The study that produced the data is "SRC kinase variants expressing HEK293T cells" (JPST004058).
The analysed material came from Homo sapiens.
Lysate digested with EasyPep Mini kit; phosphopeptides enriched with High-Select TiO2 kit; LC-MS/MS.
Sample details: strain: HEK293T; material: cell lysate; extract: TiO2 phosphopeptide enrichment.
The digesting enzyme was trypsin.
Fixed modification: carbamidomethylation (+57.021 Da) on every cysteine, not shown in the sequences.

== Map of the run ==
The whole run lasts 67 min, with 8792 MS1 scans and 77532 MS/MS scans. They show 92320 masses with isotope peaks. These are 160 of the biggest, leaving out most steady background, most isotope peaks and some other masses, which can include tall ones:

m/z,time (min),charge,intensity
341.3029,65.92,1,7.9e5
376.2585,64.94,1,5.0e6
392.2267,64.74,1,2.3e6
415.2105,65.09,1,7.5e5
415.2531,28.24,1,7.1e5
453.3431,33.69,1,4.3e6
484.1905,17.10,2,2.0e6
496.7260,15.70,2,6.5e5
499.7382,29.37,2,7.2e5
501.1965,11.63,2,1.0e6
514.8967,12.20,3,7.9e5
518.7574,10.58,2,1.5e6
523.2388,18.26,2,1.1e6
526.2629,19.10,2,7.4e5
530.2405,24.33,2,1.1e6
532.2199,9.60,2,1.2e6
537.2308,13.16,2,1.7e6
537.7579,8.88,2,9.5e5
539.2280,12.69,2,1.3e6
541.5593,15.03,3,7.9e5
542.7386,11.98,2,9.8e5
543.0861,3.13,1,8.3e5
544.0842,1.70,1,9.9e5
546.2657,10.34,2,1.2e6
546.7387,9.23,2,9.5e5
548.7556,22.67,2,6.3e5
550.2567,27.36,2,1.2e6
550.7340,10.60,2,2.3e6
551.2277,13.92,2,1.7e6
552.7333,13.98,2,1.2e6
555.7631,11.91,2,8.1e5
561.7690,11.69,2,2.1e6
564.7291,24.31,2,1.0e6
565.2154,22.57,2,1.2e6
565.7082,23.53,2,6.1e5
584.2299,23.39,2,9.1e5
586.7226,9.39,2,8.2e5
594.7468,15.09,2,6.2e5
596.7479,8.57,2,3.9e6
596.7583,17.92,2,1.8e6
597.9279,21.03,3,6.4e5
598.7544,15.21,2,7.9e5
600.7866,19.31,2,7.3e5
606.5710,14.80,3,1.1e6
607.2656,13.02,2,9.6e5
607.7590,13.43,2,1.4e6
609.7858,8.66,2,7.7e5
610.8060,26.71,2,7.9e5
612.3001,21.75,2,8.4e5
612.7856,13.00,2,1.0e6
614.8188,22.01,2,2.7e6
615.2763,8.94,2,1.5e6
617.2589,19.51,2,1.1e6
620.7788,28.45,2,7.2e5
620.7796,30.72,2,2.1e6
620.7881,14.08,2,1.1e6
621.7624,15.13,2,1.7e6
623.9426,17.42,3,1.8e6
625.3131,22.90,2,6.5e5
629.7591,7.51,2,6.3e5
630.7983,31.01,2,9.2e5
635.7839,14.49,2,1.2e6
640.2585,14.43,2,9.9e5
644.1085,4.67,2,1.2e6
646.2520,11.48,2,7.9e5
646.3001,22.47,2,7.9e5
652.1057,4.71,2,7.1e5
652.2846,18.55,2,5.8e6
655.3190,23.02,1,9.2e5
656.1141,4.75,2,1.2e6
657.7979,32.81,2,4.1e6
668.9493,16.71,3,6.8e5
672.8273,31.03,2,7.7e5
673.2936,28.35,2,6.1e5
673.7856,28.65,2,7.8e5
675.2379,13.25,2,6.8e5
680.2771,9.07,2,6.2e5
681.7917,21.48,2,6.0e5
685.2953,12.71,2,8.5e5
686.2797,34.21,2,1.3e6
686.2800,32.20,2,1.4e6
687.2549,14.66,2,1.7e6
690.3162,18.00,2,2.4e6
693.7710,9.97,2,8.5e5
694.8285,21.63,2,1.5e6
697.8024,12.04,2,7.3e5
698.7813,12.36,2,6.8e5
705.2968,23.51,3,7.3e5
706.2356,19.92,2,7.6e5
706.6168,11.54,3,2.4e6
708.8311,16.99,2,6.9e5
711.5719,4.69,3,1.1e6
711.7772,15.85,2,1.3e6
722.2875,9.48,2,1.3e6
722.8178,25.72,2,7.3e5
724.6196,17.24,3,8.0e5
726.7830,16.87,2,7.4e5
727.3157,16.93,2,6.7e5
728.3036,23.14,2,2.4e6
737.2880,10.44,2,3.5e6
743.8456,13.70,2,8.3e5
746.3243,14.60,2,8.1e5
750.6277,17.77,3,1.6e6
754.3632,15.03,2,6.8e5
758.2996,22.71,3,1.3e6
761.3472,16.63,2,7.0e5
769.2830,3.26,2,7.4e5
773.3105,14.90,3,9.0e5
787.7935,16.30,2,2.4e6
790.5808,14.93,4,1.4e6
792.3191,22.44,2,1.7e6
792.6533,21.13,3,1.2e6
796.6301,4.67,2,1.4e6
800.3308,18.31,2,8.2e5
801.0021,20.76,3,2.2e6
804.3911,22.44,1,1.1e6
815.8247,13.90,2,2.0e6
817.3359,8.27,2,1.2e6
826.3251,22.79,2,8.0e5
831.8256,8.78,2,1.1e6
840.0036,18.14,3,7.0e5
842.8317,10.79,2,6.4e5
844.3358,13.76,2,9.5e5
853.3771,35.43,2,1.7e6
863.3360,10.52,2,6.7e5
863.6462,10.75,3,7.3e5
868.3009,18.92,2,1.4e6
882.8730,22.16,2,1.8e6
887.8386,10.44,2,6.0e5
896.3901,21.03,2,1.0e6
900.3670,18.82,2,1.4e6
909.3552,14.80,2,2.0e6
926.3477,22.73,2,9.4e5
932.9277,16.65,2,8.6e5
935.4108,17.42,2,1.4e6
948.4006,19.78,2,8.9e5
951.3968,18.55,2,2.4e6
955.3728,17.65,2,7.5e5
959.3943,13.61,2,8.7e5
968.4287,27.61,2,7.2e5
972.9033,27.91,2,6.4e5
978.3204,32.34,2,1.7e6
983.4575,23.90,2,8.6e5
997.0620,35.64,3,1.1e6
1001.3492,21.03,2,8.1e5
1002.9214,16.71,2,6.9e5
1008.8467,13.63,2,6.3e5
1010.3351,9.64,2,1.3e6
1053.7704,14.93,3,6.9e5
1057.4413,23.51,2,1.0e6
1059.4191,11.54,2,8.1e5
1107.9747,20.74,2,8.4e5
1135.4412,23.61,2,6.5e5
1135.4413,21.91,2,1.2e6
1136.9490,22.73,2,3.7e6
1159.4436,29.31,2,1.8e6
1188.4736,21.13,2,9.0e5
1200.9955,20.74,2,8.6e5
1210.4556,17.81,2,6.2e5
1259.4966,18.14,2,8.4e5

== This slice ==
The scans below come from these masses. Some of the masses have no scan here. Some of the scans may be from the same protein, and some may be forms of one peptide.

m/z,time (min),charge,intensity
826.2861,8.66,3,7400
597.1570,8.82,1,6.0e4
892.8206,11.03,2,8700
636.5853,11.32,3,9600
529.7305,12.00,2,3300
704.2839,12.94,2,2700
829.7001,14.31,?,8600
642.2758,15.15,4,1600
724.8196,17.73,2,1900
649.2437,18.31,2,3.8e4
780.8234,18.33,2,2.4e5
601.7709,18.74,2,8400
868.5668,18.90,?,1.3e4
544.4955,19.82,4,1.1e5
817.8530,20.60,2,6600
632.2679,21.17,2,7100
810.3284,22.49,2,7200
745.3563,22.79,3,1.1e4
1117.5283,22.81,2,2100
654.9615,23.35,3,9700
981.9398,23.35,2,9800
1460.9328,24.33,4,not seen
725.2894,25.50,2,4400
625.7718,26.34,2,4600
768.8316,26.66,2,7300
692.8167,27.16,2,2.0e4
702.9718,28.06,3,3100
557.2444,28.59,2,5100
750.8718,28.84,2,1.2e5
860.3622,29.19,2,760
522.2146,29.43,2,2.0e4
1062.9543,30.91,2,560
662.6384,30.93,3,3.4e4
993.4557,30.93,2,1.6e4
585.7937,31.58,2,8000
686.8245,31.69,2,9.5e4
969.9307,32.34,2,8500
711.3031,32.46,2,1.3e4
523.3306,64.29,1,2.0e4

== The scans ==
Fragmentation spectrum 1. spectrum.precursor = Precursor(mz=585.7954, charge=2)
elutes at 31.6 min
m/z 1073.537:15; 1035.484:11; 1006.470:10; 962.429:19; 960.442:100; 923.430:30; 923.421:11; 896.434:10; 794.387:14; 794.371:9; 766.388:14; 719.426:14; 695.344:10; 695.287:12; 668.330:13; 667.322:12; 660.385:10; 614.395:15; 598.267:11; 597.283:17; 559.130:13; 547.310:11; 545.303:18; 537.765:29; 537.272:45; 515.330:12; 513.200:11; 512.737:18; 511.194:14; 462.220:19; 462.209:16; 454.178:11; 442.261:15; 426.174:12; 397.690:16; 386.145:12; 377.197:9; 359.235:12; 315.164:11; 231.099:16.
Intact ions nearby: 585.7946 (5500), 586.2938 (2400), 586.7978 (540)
What it could be:
1) PIY[Phospho]GLAVETK - confident, 99%
What each peak is: 231.10 int ET | 377.20 y(3) | 426.17 a(3) | 454.18 b(3) | 511.19 b(4) | 537.27 y(9) 2+ | 547.31 y(5) | 660.39 y(6) | 766.39 a(7) | 794.39 b(7) | 923.43 b(8) | 960.44 y(8) | 1006.47 b(9)-H2O | 1073.54 y(9)

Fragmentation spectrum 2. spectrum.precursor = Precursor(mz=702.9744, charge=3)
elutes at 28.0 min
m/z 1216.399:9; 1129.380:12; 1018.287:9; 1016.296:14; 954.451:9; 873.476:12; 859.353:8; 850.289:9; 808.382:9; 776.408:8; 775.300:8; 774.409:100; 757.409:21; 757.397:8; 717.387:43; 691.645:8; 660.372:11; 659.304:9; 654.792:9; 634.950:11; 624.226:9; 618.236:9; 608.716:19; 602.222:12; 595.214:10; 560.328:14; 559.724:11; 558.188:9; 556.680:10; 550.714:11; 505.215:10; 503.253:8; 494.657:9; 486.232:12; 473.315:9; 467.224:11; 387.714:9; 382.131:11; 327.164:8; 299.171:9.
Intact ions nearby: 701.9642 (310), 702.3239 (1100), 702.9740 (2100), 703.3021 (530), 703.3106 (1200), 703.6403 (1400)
What it could be:
1) TSSTCSNES[Phospho]LSVGGTSVTPR - tentative, 40%
2) TSSTCSNESLS[Phospho]VGGTSVTPR - doubtful, 10%
3) TSSTCS[Phospho]NESLSVGGTSVTPR - doubtful, 10%
4) TSS[Phospho]TCSNESLSVGGTSVTPR - doubtful, 10%
The doubt is over which residue is modified.
What each peak is (best match): 387.71 y(8) 2+ | 624.23 b(6) | 660.37 y(6) | 717.39 y(7) | 774.41 y(8) | 850.29 b(8)-NH3 | 873.48 y(9) | 954.45 y(19)-H3PO4 2+ | 1016.30 b(9)-H2O | 1129.38 b(10)-H2O | 1216.40 b(11)-H2O

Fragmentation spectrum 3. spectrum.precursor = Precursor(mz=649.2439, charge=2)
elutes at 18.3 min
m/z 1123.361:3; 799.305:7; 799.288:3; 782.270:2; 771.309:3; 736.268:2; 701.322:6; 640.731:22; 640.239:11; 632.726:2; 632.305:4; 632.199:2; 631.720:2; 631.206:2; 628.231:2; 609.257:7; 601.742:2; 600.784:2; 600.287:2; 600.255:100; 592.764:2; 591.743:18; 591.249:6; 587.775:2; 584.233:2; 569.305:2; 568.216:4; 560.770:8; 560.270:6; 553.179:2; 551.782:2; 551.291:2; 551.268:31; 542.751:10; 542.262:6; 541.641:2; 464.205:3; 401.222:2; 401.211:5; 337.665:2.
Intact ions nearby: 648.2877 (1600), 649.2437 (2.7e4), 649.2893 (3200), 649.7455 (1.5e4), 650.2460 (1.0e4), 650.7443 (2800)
What it could be:
1) CFRS[Phospho]VS[Phospho]PER - confident, 99%
What each peak is: 401.21 y(3) | 464.21 b(3) | 553.18 b(8)-H2O 2+ | 568.22 y(4) | 569.31 y(5)-H3PO4 | 600.26 parent-H3PO4 2+ | 631.21 b(4) | 640.24 parent-H2O 2+ | 640.73 parent-NH3 2+ | 799.29 b(6)-H3PO4 | 1123.36 b(8)

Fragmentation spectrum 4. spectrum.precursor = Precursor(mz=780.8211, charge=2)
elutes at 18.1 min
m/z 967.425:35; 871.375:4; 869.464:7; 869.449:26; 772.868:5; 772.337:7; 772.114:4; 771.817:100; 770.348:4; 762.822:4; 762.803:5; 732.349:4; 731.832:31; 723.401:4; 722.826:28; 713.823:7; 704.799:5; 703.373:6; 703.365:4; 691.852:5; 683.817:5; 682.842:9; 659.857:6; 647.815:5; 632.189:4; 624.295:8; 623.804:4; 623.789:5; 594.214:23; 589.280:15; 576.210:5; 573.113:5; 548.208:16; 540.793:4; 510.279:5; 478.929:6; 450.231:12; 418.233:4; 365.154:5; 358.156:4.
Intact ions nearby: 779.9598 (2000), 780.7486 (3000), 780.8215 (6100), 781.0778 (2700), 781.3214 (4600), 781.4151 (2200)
What it could be:
1) ESS[Phospho]PIPS[Phospho]PTSDRK - leaning, 80%
What each peak is: 418.23 y(3) | 576.21 b(5)-H2O | 589.28 y(10) 2+ | 594.21 b(5) | 623.79 y(11)-H3PO4 2+ | 703.37 y(6) | 731.83 parent-H3PO4 2+ | 771.82 parent-H2O 2+ | 869.45 y(8)-H3PO4 | 967.43 y(8)

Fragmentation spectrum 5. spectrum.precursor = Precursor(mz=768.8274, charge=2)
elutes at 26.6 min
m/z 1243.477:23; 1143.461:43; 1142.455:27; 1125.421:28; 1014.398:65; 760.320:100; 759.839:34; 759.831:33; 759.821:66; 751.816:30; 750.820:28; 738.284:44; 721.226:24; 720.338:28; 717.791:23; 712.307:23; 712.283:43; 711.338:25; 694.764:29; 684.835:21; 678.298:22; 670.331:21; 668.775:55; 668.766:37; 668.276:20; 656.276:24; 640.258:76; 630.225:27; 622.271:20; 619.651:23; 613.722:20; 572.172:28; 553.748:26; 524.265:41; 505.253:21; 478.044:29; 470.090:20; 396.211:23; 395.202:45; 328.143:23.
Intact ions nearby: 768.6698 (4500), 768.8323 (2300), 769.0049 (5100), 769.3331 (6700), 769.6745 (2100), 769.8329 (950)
What it could be:
1) LSGHQFENY[Phospho]SFK - confident, 99%
What each peak is: 395.20 b(4) | 505.25 b(5)-H2O | 613.72 b(10)-NH3 2+ | 640.26 y(9) 2+ | 668.78 y(10) 2+ | 670.33 b(6) | 712.28 y(11) 2+ | 738.28 y(5) | 759.82 parent-H2O 2+ | 760.32 parent-NH3 2+ | 1014.40 y(7) | 1125.42 y(8)-NH3 | 1142.46 y(8) | 1243.48 b(10)

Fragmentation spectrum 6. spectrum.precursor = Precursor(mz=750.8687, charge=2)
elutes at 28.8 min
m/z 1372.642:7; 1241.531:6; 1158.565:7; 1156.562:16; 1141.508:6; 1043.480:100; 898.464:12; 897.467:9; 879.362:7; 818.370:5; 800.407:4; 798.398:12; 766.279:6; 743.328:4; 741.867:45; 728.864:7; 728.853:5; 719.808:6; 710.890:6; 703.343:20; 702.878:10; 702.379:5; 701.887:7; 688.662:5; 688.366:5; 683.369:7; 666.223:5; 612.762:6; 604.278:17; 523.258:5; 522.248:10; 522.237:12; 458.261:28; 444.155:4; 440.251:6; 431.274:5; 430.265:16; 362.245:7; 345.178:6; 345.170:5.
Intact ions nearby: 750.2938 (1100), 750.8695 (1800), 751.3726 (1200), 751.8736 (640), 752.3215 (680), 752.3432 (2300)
What it could be:
1) KSELPQDVY[Phospho]TIK - confident, 99%
What each peak is: 345.18 b(3) | 430.27 a(4) | 440.25 b(4)-H2O | 444.16 int VY[Phospho]T | 458.26 b(4) | 522.25 y(8) 2+ | 604.28 y(4) | 612.76 b(10)-NH3 2+ | 683.37 b(6) | 701.89 parent-H3PO4 2+ | 703.34 y(5) | 741.87 parent-H2O 2+ | 798.40 b(7) | 818.37 y(6) | 897.47 b(8) | 1043.48 y(8) | 1156.56 y(9) | 1241.53 b(10) | 1372.64 y(11)

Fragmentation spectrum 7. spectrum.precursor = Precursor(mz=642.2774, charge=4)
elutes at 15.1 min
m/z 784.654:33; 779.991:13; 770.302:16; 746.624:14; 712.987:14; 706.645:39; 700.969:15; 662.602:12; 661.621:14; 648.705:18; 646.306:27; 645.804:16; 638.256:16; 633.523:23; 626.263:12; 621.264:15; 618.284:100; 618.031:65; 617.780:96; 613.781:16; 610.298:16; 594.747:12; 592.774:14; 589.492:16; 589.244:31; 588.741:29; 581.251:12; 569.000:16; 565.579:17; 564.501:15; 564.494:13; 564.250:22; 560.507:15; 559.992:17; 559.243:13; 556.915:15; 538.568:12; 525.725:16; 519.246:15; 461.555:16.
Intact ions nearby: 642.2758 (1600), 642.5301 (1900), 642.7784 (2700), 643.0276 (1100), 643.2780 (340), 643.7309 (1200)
What it could be:
1) TLHTEDTDHQHTAS[Phospho]HGEEEALK - tentative, 40%
2) TLHTEDTDHQHT[Phospho]ASHGEEEALK - doubtful, 10%
The doubt is over which residue is modified.
What each peak is (best match): 525.73 b(9) 2+ | 581.25 b(10)-NH3 2+ | 588.74 y(20) 4+ | 617.78 parent-H3PO4 4+ | 618.03 parent-H3PO4 4+ isotope | 618.28 parent-H3PO4 4+ 2nd isotope | 626.26 y(11) 2+ | 645.80 y(12)-H3PO4 2+ | 784.65 y(20) 3+

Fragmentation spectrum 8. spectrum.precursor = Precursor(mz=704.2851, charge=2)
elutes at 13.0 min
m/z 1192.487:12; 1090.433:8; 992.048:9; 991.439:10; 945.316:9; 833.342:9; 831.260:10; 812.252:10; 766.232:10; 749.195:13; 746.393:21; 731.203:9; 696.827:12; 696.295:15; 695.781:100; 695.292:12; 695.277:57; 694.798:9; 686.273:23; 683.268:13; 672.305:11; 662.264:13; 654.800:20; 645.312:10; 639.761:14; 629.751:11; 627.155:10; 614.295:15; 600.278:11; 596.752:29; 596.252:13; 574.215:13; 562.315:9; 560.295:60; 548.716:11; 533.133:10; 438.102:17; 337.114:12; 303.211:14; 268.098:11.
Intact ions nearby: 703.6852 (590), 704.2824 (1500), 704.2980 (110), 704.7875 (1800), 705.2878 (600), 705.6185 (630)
What it could be:
1) ESSDY[Phospho]SVPCKR - fairly confident, 95%
What each peak is: 303.21 y(2) | 560.30 y(4) | 596.25 y(9) 2+ | 639.76 y(10) 2+ | 695.28 parent-H2O 2+ | 746.39 y(6) | 749.20 b(6) | 945.32 b(8)

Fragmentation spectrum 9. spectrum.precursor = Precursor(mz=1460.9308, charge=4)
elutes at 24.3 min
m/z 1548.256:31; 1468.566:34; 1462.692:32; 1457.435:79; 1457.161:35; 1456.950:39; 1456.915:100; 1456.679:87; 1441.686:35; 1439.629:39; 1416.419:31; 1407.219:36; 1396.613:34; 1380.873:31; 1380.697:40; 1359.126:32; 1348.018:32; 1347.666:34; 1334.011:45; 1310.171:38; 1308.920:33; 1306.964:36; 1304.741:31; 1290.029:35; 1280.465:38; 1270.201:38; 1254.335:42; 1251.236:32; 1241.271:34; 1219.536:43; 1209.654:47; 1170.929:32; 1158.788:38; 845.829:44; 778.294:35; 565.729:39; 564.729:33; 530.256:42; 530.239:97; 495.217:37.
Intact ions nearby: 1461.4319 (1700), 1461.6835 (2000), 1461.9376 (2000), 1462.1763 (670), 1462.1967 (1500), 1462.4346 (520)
What it could be: no reliable match

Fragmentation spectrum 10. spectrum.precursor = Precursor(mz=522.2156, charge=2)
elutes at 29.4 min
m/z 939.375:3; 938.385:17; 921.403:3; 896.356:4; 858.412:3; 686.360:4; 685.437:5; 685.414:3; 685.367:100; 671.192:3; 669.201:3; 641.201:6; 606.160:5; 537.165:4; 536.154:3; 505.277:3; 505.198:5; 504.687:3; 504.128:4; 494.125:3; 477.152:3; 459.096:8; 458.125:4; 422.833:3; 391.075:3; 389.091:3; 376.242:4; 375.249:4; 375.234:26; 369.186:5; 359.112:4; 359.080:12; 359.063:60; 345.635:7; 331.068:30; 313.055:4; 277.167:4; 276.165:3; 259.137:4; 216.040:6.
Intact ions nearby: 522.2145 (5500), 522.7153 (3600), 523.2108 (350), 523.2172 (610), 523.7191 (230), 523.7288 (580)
What it could be:
1) DY[Phospho]YFVTR - leaning, 80%
What each peak is: 216.04 imm. Y(ph) | 259.14 y(2)-NH3 | 276.17 y(2) | 331.07 a(2) | 359.06 b(2) | 375.23 y(3) | 494.13 a(3) | 505.28 y(4)-NH3 | 641.20 a(4) | 669.20 b(4) | 685.37 y(5)

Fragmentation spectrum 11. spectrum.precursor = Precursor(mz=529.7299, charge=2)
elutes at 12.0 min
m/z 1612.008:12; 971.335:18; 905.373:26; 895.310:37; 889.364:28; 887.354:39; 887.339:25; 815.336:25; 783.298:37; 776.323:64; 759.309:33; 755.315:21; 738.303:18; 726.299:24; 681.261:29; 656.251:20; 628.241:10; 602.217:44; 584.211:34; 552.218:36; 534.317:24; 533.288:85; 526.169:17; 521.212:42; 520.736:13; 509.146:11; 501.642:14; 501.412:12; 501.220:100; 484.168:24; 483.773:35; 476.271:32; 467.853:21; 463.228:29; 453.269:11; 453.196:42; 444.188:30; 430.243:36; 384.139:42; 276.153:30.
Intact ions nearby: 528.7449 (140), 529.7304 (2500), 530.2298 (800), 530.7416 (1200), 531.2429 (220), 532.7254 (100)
What it could be:
1) GPQY[Phospho]GTVEK - confident, 99%
What each peak is: 276.15 y(2) | 476.27 y(4) | 501.22 y(8) 2+ | 509.15 b(4)-NH3 | 521.21 parent-NH3 2+ | 526.17 b(4) | 533.29 y(5) | 755.32 a(7) | 776.32 y(6) | 783.30 b(7) | 887.35 y(7)-NH3 | 895.31 b(8)-NH3

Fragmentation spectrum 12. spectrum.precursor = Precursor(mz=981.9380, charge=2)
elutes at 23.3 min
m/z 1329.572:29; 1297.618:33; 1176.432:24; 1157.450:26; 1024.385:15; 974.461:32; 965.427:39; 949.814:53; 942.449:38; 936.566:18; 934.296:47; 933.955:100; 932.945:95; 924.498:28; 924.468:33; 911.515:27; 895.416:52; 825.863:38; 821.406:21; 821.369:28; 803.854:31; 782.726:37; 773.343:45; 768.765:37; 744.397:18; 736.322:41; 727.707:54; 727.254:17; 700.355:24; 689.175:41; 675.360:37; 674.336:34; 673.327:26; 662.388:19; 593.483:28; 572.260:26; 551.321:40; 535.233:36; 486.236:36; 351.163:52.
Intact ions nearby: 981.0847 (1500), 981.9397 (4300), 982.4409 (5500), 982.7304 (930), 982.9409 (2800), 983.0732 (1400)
What it could be:
1) AEIEEKGS[Phospho]DGAASSYQLK - fairly confident, 90%
What each peak is: 535.23 b(11)-H3PO4 2+ | 551.32 y(4) | 572.26 b(5) | 700.36 b(6) | 924.47 y(9) | 932.95 parent-H3PO4 2+

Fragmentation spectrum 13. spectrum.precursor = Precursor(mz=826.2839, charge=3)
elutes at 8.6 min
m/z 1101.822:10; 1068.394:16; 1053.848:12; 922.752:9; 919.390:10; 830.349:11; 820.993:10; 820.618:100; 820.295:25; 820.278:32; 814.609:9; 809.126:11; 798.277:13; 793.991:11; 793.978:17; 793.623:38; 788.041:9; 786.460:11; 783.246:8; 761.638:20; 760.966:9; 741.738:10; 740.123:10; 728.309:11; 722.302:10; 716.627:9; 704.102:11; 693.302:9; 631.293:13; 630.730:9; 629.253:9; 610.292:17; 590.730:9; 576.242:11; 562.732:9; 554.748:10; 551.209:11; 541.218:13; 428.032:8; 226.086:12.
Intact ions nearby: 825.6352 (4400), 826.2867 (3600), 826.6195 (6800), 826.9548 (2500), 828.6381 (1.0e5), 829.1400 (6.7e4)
What it could be: unidentified

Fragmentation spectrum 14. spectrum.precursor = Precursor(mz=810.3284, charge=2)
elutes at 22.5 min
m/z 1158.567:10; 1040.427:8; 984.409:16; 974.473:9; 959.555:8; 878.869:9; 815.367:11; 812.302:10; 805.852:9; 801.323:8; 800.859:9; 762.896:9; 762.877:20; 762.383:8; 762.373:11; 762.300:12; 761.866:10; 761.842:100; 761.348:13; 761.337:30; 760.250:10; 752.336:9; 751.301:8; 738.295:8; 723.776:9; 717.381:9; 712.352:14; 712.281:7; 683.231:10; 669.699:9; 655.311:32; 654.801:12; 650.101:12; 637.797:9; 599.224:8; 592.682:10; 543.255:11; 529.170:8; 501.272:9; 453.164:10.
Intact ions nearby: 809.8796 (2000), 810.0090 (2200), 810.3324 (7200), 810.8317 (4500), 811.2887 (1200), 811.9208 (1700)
What it could be:
1) SGS[Phospho]PNLPHSVSSY[Phospho]K - doubtful, 20%
2) SGS[Phospho]PNLPHSVS[Phospho]SYK - doubtful, 10%
3) SGS[Phospho]PNLPHSVSS[Phospho]YK - doubtful, 10%
4) SGS[Phospho]PNLPHS[Phospho]VSSYK - doubtful, 5%
The doubt is over which residue is modified.
What each peak is (best match): 654.80 y(11) 2+ | 738.30 y(12) 2+ | 761.34 parent-H3PO4 2+ | 801.32 parent-H2O 2+ | 984.41 y(8)

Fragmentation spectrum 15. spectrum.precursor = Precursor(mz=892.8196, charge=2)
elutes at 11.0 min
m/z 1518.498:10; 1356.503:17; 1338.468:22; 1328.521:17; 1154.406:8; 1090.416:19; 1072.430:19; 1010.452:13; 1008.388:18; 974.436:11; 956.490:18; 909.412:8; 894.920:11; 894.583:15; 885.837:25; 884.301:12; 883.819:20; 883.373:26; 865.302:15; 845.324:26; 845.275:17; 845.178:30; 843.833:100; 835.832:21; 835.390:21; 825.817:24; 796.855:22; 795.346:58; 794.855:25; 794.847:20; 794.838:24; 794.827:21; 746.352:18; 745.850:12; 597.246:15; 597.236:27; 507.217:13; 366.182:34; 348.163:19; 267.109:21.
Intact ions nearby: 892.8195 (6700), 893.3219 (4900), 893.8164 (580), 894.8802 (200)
What it could be: no reliable match

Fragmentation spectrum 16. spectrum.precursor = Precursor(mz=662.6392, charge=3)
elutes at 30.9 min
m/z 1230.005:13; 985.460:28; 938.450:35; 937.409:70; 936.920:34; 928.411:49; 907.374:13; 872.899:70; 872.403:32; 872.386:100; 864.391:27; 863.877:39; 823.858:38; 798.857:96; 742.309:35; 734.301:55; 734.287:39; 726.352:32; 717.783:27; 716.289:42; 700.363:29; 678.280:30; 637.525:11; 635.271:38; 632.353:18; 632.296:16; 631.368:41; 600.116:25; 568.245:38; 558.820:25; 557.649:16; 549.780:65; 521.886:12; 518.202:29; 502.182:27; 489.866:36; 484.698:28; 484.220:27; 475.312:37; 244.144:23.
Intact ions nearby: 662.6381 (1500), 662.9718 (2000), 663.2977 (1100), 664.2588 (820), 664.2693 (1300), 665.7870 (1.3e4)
What it could be:
1) IEFLQSHENQEIY[Phospho]QK - fairly confident, 90%
What each peak is: 484.22 b(8)-NH3 2+ | 518.20 y(3) | 678.28 y(10) 2+ | 700.36 b(6)-H2O | 726.35 b(12)-NH3 2+ | 742.31 y(11) 2+ | 798.86 y(12) 2+ | 863.88 y(13)-NH3 2+ | 872.39 y(13) 2+ | 928.41 y(14)-NH3 2+ | 936.92 y(14) 2+

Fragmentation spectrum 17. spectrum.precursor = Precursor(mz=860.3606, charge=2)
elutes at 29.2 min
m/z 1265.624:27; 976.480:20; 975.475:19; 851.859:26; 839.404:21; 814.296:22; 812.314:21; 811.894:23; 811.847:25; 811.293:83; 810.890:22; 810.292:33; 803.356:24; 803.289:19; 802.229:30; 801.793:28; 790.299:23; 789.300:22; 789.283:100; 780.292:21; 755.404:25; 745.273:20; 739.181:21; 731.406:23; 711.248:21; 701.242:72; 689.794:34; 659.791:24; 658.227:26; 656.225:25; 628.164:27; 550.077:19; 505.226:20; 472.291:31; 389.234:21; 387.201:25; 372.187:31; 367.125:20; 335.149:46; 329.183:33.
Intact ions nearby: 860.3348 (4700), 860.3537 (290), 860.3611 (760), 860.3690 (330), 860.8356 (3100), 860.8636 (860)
What it could be:
1) SSSLNS[Phospho]GNYLNPACR - doubtful, 30%
2) S[Phospho]SSLNSGNYLNPACR - doubtful, 10%
3) SSSLNSGNY[Phospho]LNPACR - doubtful, 10%
4) SSS[Phospho]LNSGNYLNPACR - doubtful, 5%
The doubt is over which residue is modified.
What each peak is (best match): 335.15 y(2) | 656.23 b(6) | 851.86 parent-NH3 2+

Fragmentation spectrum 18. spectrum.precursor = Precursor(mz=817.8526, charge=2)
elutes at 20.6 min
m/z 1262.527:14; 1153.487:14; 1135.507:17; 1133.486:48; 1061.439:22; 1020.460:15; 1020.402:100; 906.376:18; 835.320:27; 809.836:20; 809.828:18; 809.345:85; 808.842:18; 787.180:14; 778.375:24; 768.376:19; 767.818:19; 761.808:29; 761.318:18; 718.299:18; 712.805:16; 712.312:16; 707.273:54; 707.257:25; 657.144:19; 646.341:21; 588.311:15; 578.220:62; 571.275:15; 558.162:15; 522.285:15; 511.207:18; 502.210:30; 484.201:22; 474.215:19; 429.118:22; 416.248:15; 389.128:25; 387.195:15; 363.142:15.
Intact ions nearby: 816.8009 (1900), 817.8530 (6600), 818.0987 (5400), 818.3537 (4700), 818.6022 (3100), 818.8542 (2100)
What it could be:
1) LSDGEINAQESTY[Phospho]K - confident, 99%
What each peak is: 389.13 int SDGE | 474.22 a(5) | 484.20 b(5)-H2O | 502.21 b(5) | 578.22 y(4) | 707.26 y(5) | 712.31 b(7)-NH3 | 808.84 parent-H2O 2+ | 809.35 parent-NH3 2+ | 835.32 y(6) | 1020.40 y(8) | 1133.49 y(9) | 1262.53 y(10)

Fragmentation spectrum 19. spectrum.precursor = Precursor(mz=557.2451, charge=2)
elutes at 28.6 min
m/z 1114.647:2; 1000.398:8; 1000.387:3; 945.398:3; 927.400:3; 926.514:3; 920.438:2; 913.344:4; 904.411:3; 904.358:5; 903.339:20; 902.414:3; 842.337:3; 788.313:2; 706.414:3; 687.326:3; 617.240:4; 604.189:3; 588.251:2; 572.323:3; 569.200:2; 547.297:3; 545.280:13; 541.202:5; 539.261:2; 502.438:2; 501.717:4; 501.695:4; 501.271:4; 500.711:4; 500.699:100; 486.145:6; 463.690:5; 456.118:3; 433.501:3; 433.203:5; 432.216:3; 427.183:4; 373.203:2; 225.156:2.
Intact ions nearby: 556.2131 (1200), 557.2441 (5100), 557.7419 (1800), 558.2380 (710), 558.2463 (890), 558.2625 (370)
What it could be:
1) LPDY[Phospho]ICPR - confident, 99%
What each peak is: 456.12 int PDY[Phospho] | 500.70 y(7) 2+ | 541.20 a(4) | 545.28 y(4) | 569.20 b(4) | 788.31 y(5) | 903.34 y(6) | 1000.40 y(7)

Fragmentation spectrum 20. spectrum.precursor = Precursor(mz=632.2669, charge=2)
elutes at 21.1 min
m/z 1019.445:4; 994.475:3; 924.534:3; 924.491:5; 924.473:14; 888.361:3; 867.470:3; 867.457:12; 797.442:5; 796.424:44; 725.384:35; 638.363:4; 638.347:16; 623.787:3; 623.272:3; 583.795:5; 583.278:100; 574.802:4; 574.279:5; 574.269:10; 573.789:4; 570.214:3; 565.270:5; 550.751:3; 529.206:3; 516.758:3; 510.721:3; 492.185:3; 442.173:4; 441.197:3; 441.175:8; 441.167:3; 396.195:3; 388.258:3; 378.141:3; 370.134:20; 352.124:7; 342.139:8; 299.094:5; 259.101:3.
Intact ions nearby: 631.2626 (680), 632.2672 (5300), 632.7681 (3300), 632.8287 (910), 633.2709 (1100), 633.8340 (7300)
What it could be:
1) GS[Phospho]DGAASSYQLK - confident, 99%
What each peak is: 299.09 b(4)-H3PO4 | 370.13 b(5)-H3PO4 | 388.26 y(3) | 441.18 b(6)-H3PO4 | 583.28 parent-H3PO4 2+ | 623.27 parent-H2O 2+ | 638.35 y(5) | 725.38 y(6) | 796.42 y(7) | 867.46 y(8) | 924.47 y(9) | 1019.45 b(11)-H3PO4

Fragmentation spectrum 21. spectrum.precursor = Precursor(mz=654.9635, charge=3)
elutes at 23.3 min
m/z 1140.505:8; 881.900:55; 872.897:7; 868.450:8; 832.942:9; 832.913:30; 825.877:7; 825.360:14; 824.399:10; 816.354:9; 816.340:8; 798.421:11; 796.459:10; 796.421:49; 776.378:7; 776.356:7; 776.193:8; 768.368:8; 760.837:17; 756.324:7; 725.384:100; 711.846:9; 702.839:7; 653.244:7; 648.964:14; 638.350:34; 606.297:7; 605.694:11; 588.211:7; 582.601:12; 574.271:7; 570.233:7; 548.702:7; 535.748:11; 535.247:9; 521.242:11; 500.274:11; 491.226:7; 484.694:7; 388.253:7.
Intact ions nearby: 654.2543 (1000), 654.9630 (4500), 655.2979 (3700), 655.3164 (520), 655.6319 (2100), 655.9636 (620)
Compared with scan 20, the neutral mass is about 699.35 Da heavier. The peaks in common include that scan's y(3), y(5), y(6) and y(7).
What it could be:
1) AEIEEKGS[Phospho]DGAASSYQLK - fairly confident, 90%
What each peak is: 388.25 y(3) | 500.27 int IEEK | 535.25 b(11)-H3PO4 2+ | 535.75 b(11)-H3PO4 2+ isotope | 638.35 y(5) | 648.96 parent-H2O 3+ | 711.85 y(14)-H3PO4 2+ | 725.38 y(6) | 760.84 y(14) 2+ | 776.38 y(15)-H3PO4 2+ | 796.42 y(7) | 816.35 y(15)-H2O 2+ | 825.36 y(15) 2+ | 832.91 y(16)-H3PO4 2+ | 872.90 y(16)-H2O 2+ | 881.90 y(16) 2+

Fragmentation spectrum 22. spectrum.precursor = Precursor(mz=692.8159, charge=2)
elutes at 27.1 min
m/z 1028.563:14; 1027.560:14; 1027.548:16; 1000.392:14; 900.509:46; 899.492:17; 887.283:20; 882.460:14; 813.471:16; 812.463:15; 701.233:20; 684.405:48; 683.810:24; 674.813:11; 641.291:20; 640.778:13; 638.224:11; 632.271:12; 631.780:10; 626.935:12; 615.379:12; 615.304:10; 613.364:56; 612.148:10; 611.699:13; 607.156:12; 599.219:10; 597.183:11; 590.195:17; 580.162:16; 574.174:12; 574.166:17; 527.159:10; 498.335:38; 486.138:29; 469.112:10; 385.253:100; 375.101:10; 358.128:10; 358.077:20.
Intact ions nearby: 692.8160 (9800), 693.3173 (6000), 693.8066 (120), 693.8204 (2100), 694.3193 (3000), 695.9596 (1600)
What it could be:
1) NY[Phospho]QSQADIPIR - confident, 99%
What each peak is: 358.08 b(2) | 385.25 y(3) | 469.11 b(3)-NH3 | 486.14 b(3) | 498.34 y(4) | 613.36 y(5) | 683.81 parent-H2O 2+ | 684.41 y(6) | 701.23 b(5) | 812.46 y(7) | 882.46 y(8)-NH3 | 887.28 b(7) | 899.49 y(8) | 1000.39 b(8) | 1027.55 y(9)

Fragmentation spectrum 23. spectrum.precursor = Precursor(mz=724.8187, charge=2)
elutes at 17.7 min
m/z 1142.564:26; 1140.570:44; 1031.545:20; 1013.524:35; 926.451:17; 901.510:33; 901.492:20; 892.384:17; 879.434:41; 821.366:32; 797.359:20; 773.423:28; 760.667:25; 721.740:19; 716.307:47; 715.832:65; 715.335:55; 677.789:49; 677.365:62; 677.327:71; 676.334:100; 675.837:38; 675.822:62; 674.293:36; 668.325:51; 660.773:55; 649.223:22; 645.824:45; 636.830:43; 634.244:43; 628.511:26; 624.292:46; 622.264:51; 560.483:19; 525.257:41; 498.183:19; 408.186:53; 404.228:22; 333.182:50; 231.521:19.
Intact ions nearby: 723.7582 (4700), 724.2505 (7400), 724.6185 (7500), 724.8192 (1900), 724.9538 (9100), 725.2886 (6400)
What it could be: none found

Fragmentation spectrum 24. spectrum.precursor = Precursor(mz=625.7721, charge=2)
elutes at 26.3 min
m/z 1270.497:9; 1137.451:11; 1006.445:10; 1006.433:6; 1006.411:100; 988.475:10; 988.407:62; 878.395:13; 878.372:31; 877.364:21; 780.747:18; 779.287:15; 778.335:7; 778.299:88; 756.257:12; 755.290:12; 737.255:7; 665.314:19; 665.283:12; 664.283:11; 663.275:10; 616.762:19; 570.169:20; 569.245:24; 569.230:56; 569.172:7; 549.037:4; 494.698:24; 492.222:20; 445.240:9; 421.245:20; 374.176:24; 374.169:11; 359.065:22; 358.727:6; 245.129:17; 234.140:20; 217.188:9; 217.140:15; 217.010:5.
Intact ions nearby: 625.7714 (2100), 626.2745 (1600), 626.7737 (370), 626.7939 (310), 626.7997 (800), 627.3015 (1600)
What it could be:
1) IMEVDY[Phospho]SVSK - confident, 98%
What each peak is: 217.14 a(2) | 234.14 y(2) | 245.13 b(2) | 359.07 int DY[Phospho] | 374.18 b(3) | 494.70 y(8)-H2O 2+ | 569.23 y(9) 2+ | 616.76 parent-H2O 2+ | 663.28 y(5) | 778.30 y(6) | 877.36 y(7) | 988.41 y(8)-H2O | 1006.41 y(8) | 1137.45 y(9)

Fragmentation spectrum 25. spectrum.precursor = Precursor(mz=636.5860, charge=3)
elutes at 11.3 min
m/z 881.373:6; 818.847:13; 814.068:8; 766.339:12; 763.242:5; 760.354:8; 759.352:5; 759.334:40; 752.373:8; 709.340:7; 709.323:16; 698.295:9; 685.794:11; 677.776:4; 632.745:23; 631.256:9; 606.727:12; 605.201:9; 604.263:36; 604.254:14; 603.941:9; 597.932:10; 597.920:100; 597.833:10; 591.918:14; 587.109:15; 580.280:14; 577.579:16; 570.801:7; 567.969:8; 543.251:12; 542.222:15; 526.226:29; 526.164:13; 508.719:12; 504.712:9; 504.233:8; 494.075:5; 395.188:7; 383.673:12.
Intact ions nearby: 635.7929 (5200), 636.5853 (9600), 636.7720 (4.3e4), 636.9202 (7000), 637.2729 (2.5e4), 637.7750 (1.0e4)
What it could be:
1) REEQTDTS[Phospho]DGESVTHH - tentative, 60%
2) REEQTDT[Phospho]SDGESVTHH - doubtful, 30%
The doubt is over which residue is modified.
What each peak is (best match): 383.67 y(7) 2+ | 526.23 b(4)-NH3 | 543.25 b(4) | 580.28 y(5) | 698.30 y(13)-H3PO4 2+ | 709.32 y(6) | 759.33 b(6) | 766.34 y(7) | 881.37 y(8)

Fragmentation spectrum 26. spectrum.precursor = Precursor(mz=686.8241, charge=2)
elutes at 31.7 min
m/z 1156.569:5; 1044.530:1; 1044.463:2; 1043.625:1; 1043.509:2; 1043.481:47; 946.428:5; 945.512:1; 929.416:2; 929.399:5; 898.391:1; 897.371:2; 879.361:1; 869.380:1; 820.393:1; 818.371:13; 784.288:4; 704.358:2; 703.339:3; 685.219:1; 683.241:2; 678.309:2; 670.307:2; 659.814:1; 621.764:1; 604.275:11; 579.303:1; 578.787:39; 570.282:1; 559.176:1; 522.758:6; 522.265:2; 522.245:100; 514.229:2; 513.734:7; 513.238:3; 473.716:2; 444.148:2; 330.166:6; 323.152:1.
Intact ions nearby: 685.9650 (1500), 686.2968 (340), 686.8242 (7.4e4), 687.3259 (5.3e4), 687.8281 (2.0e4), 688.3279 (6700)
Compared with scan 6, the neutral mass is about 128.09 Da lighter. The peaks in common include scan 6's y(4), y(5), y(6), y(8), y(8) 2+ and y(9). Shifted by that mass: scan 6's b(4) to 330.17 (b(3) here), b(7) to 670.31 (b(6) here).
What it could be:
1) SELPQDVY[Phospho]TIK - confident, 98%
What each peak is: 330.17 b(3) | 473.72 y(7) 2+ | 513.24 y(8)-H2O 2+ | 513.73 y(8)-NH3 2+ | 522.25 y(8) 2+ | 559.18 int DVY[Phospho]T | 578.79 y(9) 2+ | 604.28 y(4) | 670.31 b(6) | 678.31 parent-NH3 2+ | 683.24 int PQDVY[Phospho] | 703.34 y(5) | 784.29 int PQDVY[Phospho]T | 818.37 y(6) | 929.40 y(7)-NH3 | 946.43 y(7) | 1043.48 y(8) | 1156.57 y(9)

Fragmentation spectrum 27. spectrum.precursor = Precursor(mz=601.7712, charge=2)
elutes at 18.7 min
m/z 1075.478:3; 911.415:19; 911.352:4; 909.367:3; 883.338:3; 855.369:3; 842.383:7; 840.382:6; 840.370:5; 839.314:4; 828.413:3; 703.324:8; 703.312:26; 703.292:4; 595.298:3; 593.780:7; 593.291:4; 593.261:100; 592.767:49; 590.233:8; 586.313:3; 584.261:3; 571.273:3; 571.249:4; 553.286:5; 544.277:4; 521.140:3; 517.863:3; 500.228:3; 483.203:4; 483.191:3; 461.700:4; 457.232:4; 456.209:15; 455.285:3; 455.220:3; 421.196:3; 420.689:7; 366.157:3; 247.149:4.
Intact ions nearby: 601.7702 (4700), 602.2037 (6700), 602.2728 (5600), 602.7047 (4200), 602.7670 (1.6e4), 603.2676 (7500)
What it could be:
1) QYAHIY[Phospho]ATR - confident, 99%
What each peak is: 420.69 y(6) 2+ | 456.21 y(7) 2+ | 483.20 b(4)-NH3 | 500.23 b(4) | 590.23 y(4) | 592.77 parent-H2O 2+ | 593.26 parent-NH3 2+ | 595.30 b(5)-H2O | 703.31 y(5) | 839.31 b(6)-NH3 | 840.38 y(6) | 909.37 b(7)-H2O | 911.42 y(7)

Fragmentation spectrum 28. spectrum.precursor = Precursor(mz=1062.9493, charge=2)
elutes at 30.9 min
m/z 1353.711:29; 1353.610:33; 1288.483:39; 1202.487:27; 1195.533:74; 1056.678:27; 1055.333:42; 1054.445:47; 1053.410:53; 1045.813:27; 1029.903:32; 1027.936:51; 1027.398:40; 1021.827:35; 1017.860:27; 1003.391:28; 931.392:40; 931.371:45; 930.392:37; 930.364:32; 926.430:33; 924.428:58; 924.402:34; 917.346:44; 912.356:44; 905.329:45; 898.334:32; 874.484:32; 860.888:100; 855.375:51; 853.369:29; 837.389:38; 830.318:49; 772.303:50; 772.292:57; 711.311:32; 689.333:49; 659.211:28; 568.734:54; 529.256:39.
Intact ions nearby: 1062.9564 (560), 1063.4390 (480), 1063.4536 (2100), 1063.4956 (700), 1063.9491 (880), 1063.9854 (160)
What it could be:
1) ASEQIY[Phospho]GTPSSSPYECLR - fairly confident, 90%
What each peak is: 529.26 b(5) | 772.29 b(6) | 837.39 y(6) | 855.38 y(14) 2+ | 912.36 b(8)-H2O | 924.43 y(7) | 930.36 b(8) | 1027.40 b(9) | 1054.45 parent-NH3 2+ | 1195.53 y(10) | 1353.61 y(12)

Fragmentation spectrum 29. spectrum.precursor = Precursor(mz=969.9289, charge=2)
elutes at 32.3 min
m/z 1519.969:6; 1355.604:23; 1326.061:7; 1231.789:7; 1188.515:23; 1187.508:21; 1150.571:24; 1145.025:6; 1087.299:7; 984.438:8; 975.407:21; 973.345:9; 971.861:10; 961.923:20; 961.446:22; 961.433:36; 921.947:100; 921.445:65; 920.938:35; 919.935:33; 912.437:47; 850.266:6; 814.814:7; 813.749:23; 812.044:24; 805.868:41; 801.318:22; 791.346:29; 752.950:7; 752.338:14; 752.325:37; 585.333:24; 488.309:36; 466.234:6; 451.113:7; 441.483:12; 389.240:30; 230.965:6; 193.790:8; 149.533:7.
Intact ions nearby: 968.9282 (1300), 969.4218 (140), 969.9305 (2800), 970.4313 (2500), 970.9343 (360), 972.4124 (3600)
What it could be:
1) SLEVRS[Phospho]PEY[Phospho]TEVELK - leaning, 80%
2) S[Phospho]LEVRSPEY[Phospho]TEVELK - doubtful, 10%
The doubt is over which residue is modified.
What each peak is (best match): 389.24 y(3) | 488.31 y(4) | 585.33 b(5) | 752.34 b(6) | 791.35 b(13)-H3PO4 2+ | 920.94 parent-H3PO4 2+ | 921.45 parent-H3PO4 2+ isotope | 921.95 parent-H3PO4 2+ 2nd isotope | 961.43 y(7) | 1187.51 y(9) | 1188.52 y(9) isotope

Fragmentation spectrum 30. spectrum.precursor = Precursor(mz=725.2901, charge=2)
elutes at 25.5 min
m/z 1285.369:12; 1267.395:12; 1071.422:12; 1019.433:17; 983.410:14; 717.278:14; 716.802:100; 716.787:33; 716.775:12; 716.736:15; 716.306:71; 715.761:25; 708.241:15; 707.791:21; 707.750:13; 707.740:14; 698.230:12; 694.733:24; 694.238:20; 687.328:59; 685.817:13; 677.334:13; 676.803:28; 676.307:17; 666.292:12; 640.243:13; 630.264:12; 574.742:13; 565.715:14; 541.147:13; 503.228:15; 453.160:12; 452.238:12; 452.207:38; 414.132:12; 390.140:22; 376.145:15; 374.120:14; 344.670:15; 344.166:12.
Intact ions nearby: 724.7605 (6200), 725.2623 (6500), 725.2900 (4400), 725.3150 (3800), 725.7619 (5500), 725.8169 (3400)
What it could be:
1) [Acetyl]-MEEDTDY[Phospho]RIR - tentative, 60%
What each peak is: 414.13 b(3)-H2O | 452.21 y(6) 2+ | 676.31 parent-H3PO4 2+ | 676.80 parent-H3PO4 2+ isotope | 687.33 y(4) | 716.78 parent-NH3 2+ | 717.28 parent-NH3 2+ isotope

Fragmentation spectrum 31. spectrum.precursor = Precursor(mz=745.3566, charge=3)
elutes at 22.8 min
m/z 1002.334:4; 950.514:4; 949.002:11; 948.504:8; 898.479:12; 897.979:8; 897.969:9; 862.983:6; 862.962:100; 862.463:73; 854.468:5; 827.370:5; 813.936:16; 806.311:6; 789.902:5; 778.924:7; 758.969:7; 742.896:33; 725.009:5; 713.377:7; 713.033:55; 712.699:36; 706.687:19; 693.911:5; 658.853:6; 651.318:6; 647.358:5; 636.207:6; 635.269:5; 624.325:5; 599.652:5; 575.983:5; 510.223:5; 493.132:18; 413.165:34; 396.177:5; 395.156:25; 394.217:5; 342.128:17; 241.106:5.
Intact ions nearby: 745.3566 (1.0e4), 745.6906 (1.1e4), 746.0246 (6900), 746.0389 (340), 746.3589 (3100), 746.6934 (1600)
What it could be:
1) [Acetyl]-S[Phospho]ETAPAAPAAPAPAEKT[Phospho]PVKK - fairly confident, 85%
2) [Acetyl]-SET[Phospho]APAAPAAPAPAEKT[Phospho]PVKK - doubtful, 5%
The doubt is over which residue is modified.
What each peak is (best match): 342.13 b(3)-H3PO4 | 413.17 b(4)-H3PO4 | 493.13 b(4)-H2O | 510.22 b(5)-H3PO4 | 658.85 y(12) 2+ | 693.91 y(14)-H3PO4 2+ | 712.70 parent-H3PO4 3+ | 713.03 parent-H3PO4 3+ isotope | 742.90 y(14) 2+ | 813.94 y(16) 2+ | 862.46 y(17) 2+ | 862.96 y(17) 2+ isotope | 897.98 y(18) 2+ | 898.48 y(18) 2+ isotope | 948.50 y(19) 2+ | 949.00 y(19) 2+ isotope

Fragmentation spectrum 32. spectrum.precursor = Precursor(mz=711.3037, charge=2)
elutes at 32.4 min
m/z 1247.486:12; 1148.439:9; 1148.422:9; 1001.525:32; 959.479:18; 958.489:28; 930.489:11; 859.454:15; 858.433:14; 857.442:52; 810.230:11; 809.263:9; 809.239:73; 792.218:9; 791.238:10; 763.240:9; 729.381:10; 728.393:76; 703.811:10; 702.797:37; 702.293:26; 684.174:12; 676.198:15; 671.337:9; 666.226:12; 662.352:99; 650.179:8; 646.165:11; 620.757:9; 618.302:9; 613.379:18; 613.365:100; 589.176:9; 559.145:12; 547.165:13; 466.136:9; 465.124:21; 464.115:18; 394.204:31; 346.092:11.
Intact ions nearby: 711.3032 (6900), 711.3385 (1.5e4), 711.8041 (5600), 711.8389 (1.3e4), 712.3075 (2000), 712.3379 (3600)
What it could be:
1) Y[Phospho]GYTEDPLEVR - fairly confident, 95%
2) YGY[Phospho]TEDPLEVR - doubtful, 5%
The doubt is over which residue is modified.
What each peak is (best match): 464.12 b(3) | 547.17 b(4)-H2O | 613.37 y(5) | 676.20 b(5)-H2O | 702.29 parent-H2O 2+ | 702.80 parent-NH3 2+ | 728.39 y(6) | 791.24 b(6)-H2O | 809.24 b(6) | 857.44 y(7) | 958.49 y(8) | 1148.42 b(9) | 1247.49 b(10)

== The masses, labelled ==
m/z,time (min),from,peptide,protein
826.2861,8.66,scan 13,not assigned,-
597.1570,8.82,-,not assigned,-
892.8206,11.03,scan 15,not assigned,-
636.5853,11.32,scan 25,REEQTDTS[Phospho]DGESVTHH (site uncertain),GNL1
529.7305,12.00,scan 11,GPQY[Phospho]GTVEK,PACSIN2
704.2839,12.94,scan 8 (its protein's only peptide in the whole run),ESSDY[Phospho]SVPCKR,ATM (rests on one peptide)
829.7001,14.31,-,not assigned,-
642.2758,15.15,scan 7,TLHTEDTDHQHTAS[Phospho]HGEEEALK (only a guess),"WDR59, if the peptide is right"
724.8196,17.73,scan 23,not assigned,-
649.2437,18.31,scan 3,CFRS[Phospho]VS[Phospho]PER,ZNF638
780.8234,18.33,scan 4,ESS[Phospho]PIPS[Phospho]PTSDRK (uncertain),"SPTBN1, if the peptide is right"
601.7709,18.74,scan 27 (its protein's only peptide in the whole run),QYAHIY[Phospho]ATR,POLD2 (rests on one peptide)
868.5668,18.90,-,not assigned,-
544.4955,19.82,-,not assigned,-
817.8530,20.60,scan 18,LSDGEINAQESTY[Phospho]K,QSER1
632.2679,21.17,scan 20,GS[Phospho]DGAASSYQLK,DCTN1
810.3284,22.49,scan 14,SGS[Phospho]PNLPHSVSSY[Phospho]K (only a guess),"RBM20, if the peptide is right"
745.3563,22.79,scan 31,[Acetyl]-S[Phospho]ETAPAAPAAPAPAEKT[Phospho]PVKK (site uncertain),H1-4
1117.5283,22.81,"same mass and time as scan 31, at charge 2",[Acetyl]-S[Phospho]ETAPAAPAAPAPAEKT[Phospho]PVKK (site uncertain),H1-4
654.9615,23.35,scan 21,AEIEEKGS[Phospho]DGAASSYQLK,DCTN1
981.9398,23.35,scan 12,AEIEEKGS[Phospho]DGAASSYQLK,DCTN1
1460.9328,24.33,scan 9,not assigned,-
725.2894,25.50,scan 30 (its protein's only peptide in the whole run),[Acetyl]-MEEDTDY[Phospho]RIR (uncertain),"PUS7L, if the peptide is right (rests on one peptide)"
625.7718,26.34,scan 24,IMEVDY[Phospho]SVSK,IGF2BP2
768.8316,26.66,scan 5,LSGHQFENY[Phospho]SFK,IGF2BP2
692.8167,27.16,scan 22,NY[Phospho]QSQADIPIR,ZNF638
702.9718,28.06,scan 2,TSSTCSNES[Phospho]LSVGGTSVTPR (only a guess),"TBC1D4, if the peptide is right"
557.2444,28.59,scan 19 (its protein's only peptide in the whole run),LPDY[Phospho]ICPR,RNF126 (rests on one peptide)
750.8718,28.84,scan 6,KSELPQDVY[Phospho]TIK,PPP2R5D
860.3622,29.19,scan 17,SSSLNS[Phospho]GNYLNPACR (only a guess),"SCML2, if the peptide is right"
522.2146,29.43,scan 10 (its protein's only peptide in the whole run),DY[Phospho]YFVTR (uncertain),"GUK1, if the peptide is right (rests on one peptide)"
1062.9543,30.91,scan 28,ASEQIY[Phospho]GTPSSSPYECLR,DCTN1
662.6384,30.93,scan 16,IEFLQSHENQEIY[Phospho]QK,KPNA6 (or a close relative)
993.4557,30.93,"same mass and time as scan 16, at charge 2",IEFLQSHENQEIY[Phospho]QK,KPNA6 (or a close relative)
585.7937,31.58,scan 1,PIY[Phospho]GLAVETK,TRPS1
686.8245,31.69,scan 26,SELPQDVY[Phospho]TIK,PPP2R5D
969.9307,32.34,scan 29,SLEVRS[Phospho]PEY[Phospho]TEVELK (site uncertain),RBM20
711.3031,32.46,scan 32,Y[Phospho]GYTEDPLEVR (site uncertain),ZNF638
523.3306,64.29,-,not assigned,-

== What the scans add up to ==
- Scans 3, 22 and 32: 3 peptides of Zinc finger protein 638 (ZNF638, Q14966). These scans cover residues 217-227, 372-382 and 555-563 of its 1978 residues.
- Scans 5 and 24: 2 peptides of Insulin-like growth factor 2 mRNA-binding protein 2 (IGF2BP2, Q9Y6M1). These scans cover residues 68-77 and 140-151 of its 599 residues.
- Scans 6 and 26: 2 peptides of Serine/threonine-protein phosphatase 2A 56 kDa regulatory subunit delta isoform (PPP2R5D, Q14738). These scans cover residues 572-583 of its 602 residues.
- Scans 12, 20, 21 and 28: 3 peptides of Dynactin subunit 1 (DCTN1, Q14203). These scans cover residues 344-361 and 873-890 of its 1278 residues.